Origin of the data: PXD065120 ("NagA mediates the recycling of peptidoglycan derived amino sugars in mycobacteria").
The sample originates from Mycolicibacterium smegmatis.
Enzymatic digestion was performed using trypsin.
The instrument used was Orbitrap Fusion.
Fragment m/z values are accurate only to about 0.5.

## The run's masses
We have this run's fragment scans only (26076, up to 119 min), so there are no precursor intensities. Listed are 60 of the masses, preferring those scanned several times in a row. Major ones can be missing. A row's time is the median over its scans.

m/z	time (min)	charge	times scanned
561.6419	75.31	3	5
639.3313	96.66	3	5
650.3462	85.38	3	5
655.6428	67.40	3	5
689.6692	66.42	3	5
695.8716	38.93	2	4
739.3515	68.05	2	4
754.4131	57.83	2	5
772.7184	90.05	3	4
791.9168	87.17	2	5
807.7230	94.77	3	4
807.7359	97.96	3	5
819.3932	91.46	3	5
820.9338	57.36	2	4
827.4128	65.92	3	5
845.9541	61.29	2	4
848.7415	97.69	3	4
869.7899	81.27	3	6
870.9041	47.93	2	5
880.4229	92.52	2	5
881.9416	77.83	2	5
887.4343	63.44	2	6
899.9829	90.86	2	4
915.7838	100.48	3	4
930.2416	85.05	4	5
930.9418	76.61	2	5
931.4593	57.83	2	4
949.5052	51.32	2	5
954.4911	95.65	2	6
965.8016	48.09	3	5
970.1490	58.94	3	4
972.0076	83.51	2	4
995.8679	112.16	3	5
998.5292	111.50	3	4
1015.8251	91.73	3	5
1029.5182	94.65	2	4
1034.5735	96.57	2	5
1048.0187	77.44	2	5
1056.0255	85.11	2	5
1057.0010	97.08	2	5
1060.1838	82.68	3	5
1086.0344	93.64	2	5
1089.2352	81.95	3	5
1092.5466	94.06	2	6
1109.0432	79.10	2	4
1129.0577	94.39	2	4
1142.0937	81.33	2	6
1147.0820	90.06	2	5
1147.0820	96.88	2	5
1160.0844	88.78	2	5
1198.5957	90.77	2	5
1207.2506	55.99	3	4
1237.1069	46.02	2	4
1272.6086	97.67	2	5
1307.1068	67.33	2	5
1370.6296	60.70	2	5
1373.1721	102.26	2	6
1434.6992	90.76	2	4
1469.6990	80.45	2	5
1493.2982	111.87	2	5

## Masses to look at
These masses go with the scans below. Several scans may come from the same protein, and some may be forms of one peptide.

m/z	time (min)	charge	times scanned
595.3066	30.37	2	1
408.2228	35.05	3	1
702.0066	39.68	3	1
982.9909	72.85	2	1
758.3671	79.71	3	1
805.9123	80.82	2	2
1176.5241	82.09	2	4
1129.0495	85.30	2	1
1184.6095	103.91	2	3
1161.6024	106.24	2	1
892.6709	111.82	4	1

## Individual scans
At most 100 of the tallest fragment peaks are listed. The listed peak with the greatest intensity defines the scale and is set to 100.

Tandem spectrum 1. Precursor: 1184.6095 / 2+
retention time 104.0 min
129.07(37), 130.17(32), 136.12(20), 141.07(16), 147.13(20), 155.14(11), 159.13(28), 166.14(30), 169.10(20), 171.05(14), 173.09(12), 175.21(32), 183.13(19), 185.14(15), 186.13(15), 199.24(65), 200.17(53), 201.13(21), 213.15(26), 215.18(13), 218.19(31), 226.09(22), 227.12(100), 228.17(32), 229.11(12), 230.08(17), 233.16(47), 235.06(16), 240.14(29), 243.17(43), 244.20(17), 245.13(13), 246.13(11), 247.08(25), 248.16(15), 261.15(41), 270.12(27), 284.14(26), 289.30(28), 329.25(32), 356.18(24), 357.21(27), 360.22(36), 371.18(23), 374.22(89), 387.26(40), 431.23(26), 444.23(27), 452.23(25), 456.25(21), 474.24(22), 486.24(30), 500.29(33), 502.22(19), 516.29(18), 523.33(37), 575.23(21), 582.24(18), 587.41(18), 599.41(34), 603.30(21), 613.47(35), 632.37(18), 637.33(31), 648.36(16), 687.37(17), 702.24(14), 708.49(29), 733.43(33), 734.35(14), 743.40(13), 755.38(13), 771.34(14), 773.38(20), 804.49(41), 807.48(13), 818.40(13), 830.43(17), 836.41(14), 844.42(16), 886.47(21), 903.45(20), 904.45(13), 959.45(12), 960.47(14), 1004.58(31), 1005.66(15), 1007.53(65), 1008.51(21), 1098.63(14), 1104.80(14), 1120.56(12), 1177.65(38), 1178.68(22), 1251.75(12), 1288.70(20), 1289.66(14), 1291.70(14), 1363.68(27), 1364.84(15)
What each peak is:
y1-H2O	129.07
immonium Y	136.12
y1	147.13
immonium W	159.13
a2	199.24
y2	218.19
b2	227.12
y3	289.30
b3-H2O	356.18
y4	360.22
b3	374.22
a5	516.29
y5	523.33
b6-H2O	613.47
y6	637.33
y7	708.49
y8-H2O	818.40
y8	836.41
y10	1007.53
y10 M+1	1008.51
y11	1120.56
y12	1177.65
y12 M+1	1178.68
y13	1363.68
y13 M+1	1364.84
Putative peptide: IIFIGSVSGMWGIGNQANYAAAK
Match confidence: 99%
Protein: 3-oxoacyl-[acyl-carrier-protein] reductase MabA (mabA, P71534)

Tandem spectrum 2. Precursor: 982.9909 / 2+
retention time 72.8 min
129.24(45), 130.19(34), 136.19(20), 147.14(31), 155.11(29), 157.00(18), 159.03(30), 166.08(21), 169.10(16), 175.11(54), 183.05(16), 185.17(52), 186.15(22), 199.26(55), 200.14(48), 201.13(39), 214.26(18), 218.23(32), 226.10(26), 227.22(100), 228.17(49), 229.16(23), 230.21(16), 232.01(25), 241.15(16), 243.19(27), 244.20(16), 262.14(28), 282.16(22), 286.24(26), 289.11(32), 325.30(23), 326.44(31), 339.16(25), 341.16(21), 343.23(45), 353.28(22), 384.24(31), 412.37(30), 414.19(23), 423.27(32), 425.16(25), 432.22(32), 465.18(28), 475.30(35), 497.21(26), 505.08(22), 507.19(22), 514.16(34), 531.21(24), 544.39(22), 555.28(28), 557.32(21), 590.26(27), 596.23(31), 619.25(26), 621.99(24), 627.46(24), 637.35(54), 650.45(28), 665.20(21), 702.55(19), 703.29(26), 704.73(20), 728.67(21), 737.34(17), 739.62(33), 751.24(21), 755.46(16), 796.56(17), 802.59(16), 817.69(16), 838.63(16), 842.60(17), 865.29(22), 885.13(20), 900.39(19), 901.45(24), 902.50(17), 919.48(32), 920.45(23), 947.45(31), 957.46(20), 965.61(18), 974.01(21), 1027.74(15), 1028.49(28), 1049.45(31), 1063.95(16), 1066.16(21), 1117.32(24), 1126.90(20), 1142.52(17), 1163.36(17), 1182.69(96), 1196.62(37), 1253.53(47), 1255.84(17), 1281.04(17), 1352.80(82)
What each peak is:
b2	129.24
immonium Y	136.19
y1	175.11
b6-NH3	497.21
b6	514.16
y11++	627.46
y5	637.35
y7	865.29
y18++	947.45
parent-H2O++	974.01
y8	1028.49
y10	1182.69
y11	1253.53
y12	1352.80
Putative peptide: AGVTANVVAPGYIDTEMTR
Match confidence: 99%
Protein: 3-oxoacyl-[acyl-carrier-protein] reductase MabA (mabA, P71534)

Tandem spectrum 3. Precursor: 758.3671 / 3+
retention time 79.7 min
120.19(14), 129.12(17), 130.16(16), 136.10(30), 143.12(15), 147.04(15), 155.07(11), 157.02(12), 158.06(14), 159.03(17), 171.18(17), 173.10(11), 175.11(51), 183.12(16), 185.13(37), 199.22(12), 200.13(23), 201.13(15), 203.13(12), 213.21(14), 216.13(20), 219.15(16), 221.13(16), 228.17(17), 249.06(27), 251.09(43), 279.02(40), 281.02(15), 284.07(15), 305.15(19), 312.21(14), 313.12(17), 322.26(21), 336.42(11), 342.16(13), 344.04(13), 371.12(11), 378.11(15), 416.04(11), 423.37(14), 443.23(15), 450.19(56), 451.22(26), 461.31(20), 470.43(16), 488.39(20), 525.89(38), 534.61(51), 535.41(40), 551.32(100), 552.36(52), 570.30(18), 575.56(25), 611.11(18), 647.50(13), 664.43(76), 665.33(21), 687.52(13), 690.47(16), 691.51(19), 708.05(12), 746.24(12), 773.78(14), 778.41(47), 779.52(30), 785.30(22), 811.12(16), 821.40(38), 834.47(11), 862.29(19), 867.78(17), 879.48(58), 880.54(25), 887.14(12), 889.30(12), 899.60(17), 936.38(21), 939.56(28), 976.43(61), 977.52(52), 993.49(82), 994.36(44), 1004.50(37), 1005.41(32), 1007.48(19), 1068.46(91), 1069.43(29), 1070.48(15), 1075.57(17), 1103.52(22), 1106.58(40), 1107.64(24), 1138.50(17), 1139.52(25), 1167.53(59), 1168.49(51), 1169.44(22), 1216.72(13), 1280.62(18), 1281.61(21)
What each peak is:
y1-NH3	158.06
y1	175.11
a2	221.13
b2	249.06
y2-NH3	305.15
y2	322.26
b3	378.11
y4	450.19
b7++	470.43
y5	551.32
y6	664.43
y6 M+1	665.33
y7	778.41
y7 M+1	779.52
y8	879.48
y8 M+1	880.54
b17++	976.43
y9	993.49
y9 M+1	994.36
b8	1068.46
b8 M+1	1069.43
y10	1106.58
y10 M+1	1107.64
b9	1167.53
b9 M+1	1168.49
b10	1280.62
Putative peptide: M[+15.9949]TEERFEEVINTNLTGAFR
Match confidence: 99%
Protein: 3-oxoacyl-[acyl-carrier-protein] reductase MabA (mabA, P71534)

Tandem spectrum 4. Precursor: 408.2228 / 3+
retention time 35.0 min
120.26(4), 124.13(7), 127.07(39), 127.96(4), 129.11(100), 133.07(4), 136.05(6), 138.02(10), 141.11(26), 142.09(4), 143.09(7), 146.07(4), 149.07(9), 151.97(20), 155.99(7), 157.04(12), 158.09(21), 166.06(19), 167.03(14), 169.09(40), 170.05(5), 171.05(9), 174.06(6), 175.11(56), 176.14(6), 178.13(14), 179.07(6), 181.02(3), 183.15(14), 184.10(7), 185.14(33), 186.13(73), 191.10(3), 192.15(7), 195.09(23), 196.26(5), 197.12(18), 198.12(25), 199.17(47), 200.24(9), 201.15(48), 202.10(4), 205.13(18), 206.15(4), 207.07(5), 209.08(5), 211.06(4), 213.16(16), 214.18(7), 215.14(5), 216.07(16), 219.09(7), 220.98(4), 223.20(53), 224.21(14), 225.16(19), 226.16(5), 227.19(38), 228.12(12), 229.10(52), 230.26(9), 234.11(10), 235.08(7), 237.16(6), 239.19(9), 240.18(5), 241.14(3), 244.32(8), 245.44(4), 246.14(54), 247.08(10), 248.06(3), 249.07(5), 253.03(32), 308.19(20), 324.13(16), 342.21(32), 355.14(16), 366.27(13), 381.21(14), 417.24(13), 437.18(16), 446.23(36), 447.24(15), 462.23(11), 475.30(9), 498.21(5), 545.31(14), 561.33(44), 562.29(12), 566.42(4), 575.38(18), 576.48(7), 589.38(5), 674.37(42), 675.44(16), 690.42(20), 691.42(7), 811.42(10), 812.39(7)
What each peak is:
a2 or y1-NH3	158.09
b2-NH3	169.09
y1	175.11
b2	186.13
y2	246.14
y4	446.23
y4 M+1	447.24
y5	561.33
y5 M+1	562.29
y6	674.37
y6 M+1	675.44
y7	811.42
Putative peptide: GQLIHIDAEAR
Match confidence: 99%
Protein: acetolactate synthase (MSMEG_4460, A0R0P5)

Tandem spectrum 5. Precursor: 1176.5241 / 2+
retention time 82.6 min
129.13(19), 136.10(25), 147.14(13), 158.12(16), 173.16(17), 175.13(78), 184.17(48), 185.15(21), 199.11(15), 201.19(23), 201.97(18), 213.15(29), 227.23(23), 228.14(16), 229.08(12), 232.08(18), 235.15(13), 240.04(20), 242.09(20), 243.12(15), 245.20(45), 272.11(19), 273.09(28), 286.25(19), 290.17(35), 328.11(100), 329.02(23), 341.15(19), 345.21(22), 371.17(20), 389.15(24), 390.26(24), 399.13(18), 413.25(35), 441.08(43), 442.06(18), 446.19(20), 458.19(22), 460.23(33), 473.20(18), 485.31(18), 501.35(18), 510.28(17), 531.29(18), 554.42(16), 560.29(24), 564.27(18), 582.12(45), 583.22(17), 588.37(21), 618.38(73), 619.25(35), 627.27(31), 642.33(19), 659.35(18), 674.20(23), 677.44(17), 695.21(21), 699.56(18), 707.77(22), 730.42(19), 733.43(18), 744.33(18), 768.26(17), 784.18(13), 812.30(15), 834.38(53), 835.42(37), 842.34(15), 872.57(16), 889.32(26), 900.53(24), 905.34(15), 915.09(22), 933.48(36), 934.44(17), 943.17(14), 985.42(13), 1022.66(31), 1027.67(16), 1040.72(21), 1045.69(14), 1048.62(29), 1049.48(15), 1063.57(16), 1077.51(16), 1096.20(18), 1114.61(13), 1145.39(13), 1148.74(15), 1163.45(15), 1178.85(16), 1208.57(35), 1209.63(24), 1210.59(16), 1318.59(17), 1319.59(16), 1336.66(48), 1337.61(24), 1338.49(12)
What each peak is:
y1-NH3	158.12
y1	175.13
b3-H2O	184.17
y2-H2O	272.11
b4	273.09
y2	290.17
y3-H2O	371.17
y3	389.15
y4	460.23
b6	485.31
y5	531.29
y6	618.38
y6 M+1	619.25
y7	733.43
y8	834.38
b9-H2O	842.34
a10	889.32
y9	933.48
y9 M+1	934.44
y19++	1040.72
y10	1048.62
y10 M+1	1049.48
y11	1208.57
y11 M+1	1209.63
y12-H2O	1318.59
y12	1336.66
y12 M+1	1337.61
Putative peptide: GSGAPDDLFGVQC[+57.0215]DVTDSAAVDR
Match confidence: 99%
Protein: 3-oxoacyl-[acyl-carrier-protein] reductase MabA (mabA, P71534)

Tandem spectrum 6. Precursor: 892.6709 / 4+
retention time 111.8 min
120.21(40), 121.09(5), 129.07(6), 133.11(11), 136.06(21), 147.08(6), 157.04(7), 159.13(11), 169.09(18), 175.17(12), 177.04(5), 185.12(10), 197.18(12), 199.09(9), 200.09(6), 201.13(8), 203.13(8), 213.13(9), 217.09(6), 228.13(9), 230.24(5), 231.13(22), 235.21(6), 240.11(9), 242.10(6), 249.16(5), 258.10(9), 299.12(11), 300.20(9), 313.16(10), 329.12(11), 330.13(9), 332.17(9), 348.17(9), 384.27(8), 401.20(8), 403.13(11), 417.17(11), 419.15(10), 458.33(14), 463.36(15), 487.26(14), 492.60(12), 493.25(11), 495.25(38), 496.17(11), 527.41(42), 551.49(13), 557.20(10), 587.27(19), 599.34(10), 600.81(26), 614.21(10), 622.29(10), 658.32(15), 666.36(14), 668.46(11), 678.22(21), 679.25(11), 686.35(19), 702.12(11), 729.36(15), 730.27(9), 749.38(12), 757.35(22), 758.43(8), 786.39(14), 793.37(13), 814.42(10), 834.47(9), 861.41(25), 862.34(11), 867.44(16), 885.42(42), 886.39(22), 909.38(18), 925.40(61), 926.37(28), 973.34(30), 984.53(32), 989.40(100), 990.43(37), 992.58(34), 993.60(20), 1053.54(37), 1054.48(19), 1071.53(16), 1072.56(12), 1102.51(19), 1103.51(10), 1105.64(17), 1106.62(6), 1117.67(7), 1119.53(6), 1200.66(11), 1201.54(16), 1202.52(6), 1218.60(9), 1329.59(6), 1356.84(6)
What each peak is:
immonium F	120.21
a2	129.07
immonium Y	136.06
b2	157.04
y2	213.13
a3	230.24
b3-H2O	240.11
b3	258.10
b4	329.12
y4	417.17
b5	458.33
y10++	495.25
b6	587.27
a7	658.32
y7	678.22
y7 M+1	679.25
b7	686.35
a8	729.36
b8	757.35
b8 M+1	758.43
a9	786.39
y8	793.37
b9	814.42
b10-H2O or b18++	867.44
b10	885.42
b10 M+1	886.39
b11	984.53
y10	989.40
y10 M+1	990.43
b12-H2O	1053.54
b12-H2O M+1	1054.48
b12	1071.53
b12 M+1	1072.56
y11	1102.51
y11 M+1	1103.51
y12	1201.54
y12 M+1	1202.52
b13	1218.60
y14	1329.59
Putative peptide: VGTAEEVAGAVSFLASEDASYIAGAVIPVDGGM[+15.9949]GM[+15.9949]GH
Match confidence: 99%
Protein: 3-oxoacyl-[acyl-carrier-protein] reductase MabA (mabA, P71534)

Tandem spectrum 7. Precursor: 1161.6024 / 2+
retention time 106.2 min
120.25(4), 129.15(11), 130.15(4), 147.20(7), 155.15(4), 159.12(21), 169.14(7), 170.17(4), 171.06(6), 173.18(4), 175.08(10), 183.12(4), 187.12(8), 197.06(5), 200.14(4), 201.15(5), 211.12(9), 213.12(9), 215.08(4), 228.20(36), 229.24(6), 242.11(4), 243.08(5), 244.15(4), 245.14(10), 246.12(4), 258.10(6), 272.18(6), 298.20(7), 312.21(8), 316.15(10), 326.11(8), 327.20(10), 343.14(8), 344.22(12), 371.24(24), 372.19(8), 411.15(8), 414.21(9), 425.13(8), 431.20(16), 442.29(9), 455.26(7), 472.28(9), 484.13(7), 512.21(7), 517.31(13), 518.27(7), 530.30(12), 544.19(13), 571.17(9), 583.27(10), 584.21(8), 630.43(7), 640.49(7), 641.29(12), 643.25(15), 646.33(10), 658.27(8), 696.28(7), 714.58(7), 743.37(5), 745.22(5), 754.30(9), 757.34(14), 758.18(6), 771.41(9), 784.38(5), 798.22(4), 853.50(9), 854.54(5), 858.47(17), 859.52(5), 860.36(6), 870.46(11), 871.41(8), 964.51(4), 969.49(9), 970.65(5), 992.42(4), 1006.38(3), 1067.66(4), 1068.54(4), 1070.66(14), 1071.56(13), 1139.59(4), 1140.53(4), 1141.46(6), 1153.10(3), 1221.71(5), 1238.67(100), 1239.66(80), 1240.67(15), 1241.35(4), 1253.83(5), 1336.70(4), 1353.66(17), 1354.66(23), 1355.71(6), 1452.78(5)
What each peak is:
immonium W	159.12
y1	175.08
a2	200.14
b2-NH3	211.12
b2	228.20
y2-H2O	258.10
b3	327.20
y3-H2O	371.24
a4	414.21
b4-NH3	425.13
b4 or y4-H2O	442.29
y5	517.31
b5 or y11++	571.17
y6	646.33
b6	757.34
b6 M+1	758.18
b7-NH3	853.50
b7-NH3 M+1	854.54
y8	858.47
y8 M+1	859.52
b7	870.46
b7 M+1	871.41
b8	969.49
b8 M+1	970.65
y10	1070.66
y12-NH3	1221.71
y12	1238.67
y12 M+1	1239.66
y13-NH3	1336.70
y13	1353.66
y14	1452.78
Putative peptide: VQVDEWLVDPAPDLVEGALTR
Match confidence: 99%
Protein: Uncharacterized protein (MSMEI_0359, I7F5F2)

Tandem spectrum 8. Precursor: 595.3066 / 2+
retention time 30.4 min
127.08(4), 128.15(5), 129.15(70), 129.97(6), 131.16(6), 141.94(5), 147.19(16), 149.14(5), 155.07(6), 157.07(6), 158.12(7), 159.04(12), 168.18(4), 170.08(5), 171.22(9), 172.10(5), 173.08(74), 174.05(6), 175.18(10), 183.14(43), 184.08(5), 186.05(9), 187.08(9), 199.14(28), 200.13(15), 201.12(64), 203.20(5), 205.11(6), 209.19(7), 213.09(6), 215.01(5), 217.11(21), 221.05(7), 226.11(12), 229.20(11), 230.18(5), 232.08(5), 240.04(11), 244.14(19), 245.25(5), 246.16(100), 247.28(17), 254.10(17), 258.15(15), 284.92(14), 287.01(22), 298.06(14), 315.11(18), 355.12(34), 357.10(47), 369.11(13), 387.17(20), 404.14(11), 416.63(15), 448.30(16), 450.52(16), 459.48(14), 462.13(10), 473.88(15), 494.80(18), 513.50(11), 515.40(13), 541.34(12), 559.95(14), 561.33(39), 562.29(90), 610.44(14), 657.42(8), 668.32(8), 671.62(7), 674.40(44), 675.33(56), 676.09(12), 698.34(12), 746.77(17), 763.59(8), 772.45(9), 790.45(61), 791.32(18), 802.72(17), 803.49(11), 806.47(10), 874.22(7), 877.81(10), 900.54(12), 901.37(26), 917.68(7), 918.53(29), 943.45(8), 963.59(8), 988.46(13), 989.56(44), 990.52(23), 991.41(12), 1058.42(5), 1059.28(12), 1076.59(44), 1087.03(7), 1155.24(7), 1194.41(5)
What each peak is:
y1-H2O	129.15
y1	147.19
a2	173.08
b2-H2O	183.14
b2	201.12
a3	244.14
b3-H2O	254.10
y2-NH3	258.15
y3	404.14
b5	515.40
y5	562.29
b6-H2O	610.44
y6-H2O or a7	657.42
b7-NH3	668.32
y6	675.33
y7-H2O	772.45
y7	790.45
y7 M+1	791.32
y8	918.53
y9	989.56
y9 M+1	990.52
y10	1076.59
Putative peptide: LSAQDLGTEQK
Match confidence: 99%
Protein: acetolactate synthase (MSMEG_4460, A0R0P5)

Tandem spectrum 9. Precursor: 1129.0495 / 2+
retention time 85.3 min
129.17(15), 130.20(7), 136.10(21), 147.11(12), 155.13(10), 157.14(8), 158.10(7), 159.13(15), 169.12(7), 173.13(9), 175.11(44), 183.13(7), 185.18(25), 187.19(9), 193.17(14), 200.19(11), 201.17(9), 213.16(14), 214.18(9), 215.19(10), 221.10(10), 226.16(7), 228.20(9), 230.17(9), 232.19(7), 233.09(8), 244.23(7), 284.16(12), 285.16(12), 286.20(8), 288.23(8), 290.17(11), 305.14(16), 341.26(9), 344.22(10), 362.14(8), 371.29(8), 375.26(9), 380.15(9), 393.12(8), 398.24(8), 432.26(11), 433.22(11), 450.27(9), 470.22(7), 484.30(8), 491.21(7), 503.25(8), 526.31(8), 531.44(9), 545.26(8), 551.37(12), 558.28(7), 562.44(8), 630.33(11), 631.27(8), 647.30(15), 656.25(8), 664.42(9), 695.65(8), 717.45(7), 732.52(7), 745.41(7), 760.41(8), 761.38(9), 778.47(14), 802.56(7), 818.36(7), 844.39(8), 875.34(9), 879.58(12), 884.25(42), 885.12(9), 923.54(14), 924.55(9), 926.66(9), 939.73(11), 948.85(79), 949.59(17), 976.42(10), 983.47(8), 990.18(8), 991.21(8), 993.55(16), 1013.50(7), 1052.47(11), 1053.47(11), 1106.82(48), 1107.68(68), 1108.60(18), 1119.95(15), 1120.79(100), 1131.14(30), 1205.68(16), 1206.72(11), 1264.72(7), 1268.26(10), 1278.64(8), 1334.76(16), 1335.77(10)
Compared with scan 3, this peptide measures about 16.00 Da lighter. The peaks in common include scan 3's y1, y4, y5, y6, y7, y8, y9 and y10. Shifted by that mass: scan 3's b2 to 233.09, b3 to 362.14, b8 to 1052.47, b10 to 1264.72.
What each peak is:
y1-H2O	157.14
y1	175.11
b2-H2O	215.19
b2	233.09
b3-H2O	344.22
b3	362.14
y3-H2O	375.26
y3	393.12
y4-H2O	432.26
y4-NH3	433.22
y4	450.27
b4	491.21
y5	551.37
b5-NH3	630.33
b5	647.30
y6	664.42
y13++	732.52
y7-H2O	760.41
y7	778.47
y8	879.58
y15++	884.25
b7	923.54
b7 M+1	924.55
y16++	948.85
y9	993.55
b8	1052.47
y10	1106.82
parent-H2O++	1119.95
y11	1205.68
y11 M+1	1206.72
b10	1264.72
y12	1334.76
y12 M+1	1335.77
Putative peptide: MTEERFEEVINTNLTGAFR
Match confidence: 99%
Protein: 3-oxoacyl-[acyl-carrier-protein] reductase MabA (mabA, P71534)

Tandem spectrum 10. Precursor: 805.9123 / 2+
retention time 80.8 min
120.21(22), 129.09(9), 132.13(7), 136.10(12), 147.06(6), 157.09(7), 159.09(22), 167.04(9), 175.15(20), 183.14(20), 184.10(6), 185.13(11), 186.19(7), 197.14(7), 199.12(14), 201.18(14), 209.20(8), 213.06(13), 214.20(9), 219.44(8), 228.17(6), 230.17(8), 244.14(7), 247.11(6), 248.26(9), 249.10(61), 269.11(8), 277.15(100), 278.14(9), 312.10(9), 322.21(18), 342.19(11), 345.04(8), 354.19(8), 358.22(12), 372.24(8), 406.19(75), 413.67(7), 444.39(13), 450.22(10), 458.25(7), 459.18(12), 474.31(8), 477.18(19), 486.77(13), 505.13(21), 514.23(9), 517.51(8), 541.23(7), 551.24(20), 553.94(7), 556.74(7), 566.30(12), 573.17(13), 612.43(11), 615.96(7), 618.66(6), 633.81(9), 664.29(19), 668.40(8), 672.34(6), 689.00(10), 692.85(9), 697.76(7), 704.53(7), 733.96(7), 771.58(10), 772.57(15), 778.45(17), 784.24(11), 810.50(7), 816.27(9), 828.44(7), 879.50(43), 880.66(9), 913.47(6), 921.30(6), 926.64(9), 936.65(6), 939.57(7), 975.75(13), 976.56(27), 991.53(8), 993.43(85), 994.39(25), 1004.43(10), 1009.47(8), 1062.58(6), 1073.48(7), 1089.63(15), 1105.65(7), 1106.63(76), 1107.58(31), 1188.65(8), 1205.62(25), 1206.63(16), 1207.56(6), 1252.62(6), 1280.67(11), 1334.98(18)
Compared with scan 9, this peptide measures about 646.27 Da lighter. Recurring here: that scan's y4, y5, y6, y7, y8, y9, y10 and y11. Shifted by that mass: scan 9's b7 to 277.15 (b2 here), b8 to 406.19 (b3 here).
What each peak is:
y1-H2O	157.09
y1	175.15
a2	249.10
b2	277.15
y2	322.21
b3	406.19
y4	450.22
a4	477.18
b4	505.13
y5	551.24
y10++	553.94
y6	664.29
a6	704.53
y7	778.45
y8	879.50
y8 M+1	880.66
y9-NH3	976.56
y9	993.43
y9 M+1	994.39
y10-NH3	1089.63
y10	1106.63
y10 M+1	1107.58
y11-NH3	1188.65
y11	1205.62
y11 M+1	1206.63
Putative peptide: FEEVINTNLTGAFR
Match confidence: 99%
Protein: 3-oxoacyl-[acyl-carrier-protein] reductase MabA (mabA, P71534)

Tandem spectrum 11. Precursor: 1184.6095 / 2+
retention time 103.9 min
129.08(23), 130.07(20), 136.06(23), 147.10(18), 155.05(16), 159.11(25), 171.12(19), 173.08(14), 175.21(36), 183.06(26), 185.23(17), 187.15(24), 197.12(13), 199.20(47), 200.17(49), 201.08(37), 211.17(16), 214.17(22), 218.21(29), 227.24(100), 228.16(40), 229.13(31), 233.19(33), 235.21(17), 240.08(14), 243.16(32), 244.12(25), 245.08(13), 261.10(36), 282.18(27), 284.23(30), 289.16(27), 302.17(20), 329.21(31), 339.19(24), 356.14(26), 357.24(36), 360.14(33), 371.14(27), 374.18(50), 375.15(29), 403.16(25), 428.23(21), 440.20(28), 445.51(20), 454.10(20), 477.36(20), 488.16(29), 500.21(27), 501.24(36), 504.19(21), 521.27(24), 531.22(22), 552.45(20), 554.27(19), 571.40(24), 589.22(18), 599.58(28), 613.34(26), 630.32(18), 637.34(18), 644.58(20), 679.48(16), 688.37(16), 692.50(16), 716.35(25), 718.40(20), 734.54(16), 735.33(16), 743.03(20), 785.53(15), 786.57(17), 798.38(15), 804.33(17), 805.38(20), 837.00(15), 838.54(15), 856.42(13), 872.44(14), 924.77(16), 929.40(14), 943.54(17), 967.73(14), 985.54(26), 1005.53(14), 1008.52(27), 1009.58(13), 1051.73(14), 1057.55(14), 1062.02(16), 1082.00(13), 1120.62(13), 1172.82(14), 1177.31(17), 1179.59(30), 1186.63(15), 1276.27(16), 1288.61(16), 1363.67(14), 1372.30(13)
Same precursor as scan 1 and at about the same time. Shared peaks include that scan's b3, y1, y2, y3, y4, y6, y11 and y13.
What each peak is:
y1-H2O	129.08
immonium Y	136.06
y1	147.10
immonium W	159.11
a2	199.20
y2-H2O	200.17
y2	218.21
b2	227.24
y3	289.16
b3-H2O	356.14
y4	360.14
b3	374.18
b6-H2O	613.34
y6	637.34
b9-H2O	856.42
b10	1005.53
y11	1120.62
y13	1363.67
Putative peptide: IIFIGSVSGMWGIGNQANYAAAK
Match confidence: 90%
Protein: 3-oxoacyl-[acyl-carrier-protein] reductase MabA (mabA, P71534)

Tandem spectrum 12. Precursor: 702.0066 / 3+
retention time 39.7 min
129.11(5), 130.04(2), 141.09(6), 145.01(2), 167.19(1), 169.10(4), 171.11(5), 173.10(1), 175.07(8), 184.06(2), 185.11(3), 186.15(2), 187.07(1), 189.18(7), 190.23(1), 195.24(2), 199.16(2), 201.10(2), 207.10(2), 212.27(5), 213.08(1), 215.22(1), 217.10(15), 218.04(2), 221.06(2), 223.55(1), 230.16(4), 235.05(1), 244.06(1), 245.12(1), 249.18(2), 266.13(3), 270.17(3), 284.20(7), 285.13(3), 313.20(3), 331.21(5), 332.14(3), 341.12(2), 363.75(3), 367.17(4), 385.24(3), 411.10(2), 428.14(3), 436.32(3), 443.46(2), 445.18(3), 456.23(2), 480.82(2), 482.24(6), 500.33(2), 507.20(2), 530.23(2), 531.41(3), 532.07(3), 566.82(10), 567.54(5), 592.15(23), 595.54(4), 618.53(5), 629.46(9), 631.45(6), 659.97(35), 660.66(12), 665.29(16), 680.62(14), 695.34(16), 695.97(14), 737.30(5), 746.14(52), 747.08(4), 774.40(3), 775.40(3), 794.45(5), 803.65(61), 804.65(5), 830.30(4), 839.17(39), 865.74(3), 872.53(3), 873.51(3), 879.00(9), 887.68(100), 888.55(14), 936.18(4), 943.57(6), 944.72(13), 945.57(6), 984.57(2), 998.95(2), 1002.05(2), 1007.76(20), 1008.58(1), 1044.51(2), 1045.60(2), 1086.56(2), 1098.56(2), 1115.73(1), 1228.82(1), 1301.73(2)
What each peak is:
y1	175.07
a2	189.18
b2	217.10
b3-H2O	313.20
b3	331.21
b4	428.14
b5-NH3	482.24
y10++	531.41
y11++	566.82
y18+++	592.15
y12++	631.45
y13++	659.97
y14++	695.34
y15++	746.14
y16++	803.65
y17++	839.17
y18++	887.68
y19++	944.72
y20++	1002.05
Putative peptide: TDNPADTAGEATAGRPAFVSR
Match confidence: 99%
Protein: 3-oxoacyl-[acyl-carrier-protein] reductase MabA (mabA, P71534)

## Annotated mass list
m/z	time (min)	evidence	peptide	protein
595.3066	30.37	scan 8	LSAQDLGTEQK	acetolactate synthase (A0R0P5)
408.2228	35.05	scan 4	GQLIHIDAEAR	acetolactate synthase (A0R0P5)
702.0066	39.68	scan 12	TDNPADTAGEATAGRPAFVSR	mabA
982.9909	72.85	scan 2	AGVTANVVAPGYIDTEMTR	mabA
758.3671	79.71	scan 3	M[+15.9949]TEERFEEVINTNLTGAFR	mabA
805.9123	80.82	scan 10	FEEVINTNLTGAFR	mabA
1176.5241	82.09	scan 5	GSGAPDDLFGVQC[+57.0215]DVTDSAAVDR	mabA
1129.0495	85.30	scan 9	MTEERFEEVINTNLTGAFR	mabA
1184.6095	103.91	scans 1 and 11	IIFIGSVSGMWGIGNQANYAAAK	mabA
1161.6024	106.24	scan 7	VQVDEWLVDPAPDLVEGALTR	Uncharacterized protein (I7F5F2)
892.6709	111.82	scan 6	VGTAEEVAGAVSFLASEDASYIAGAVIPVDGGM[+15.9949]GM[+15.9949]GH	mabA

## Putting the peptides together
- Scans 1, 2, 3, 5, 6, 9, 10, 11 and 12: 7 peptides of 3-oxoacyl-[acyl-carrier-protein] reductase MabA (mabA, P71534). These scans cover residues 4-24, 56-78, 108-126, 143-165, 182-200 and 219-255 of its 255 residues.
- Scans 4 and 8: 2 peptides of acetolactate synthase (MSMEG_4460, A0R0P5). These scans cover residues 294-304 and 353-363 of its 540 residues.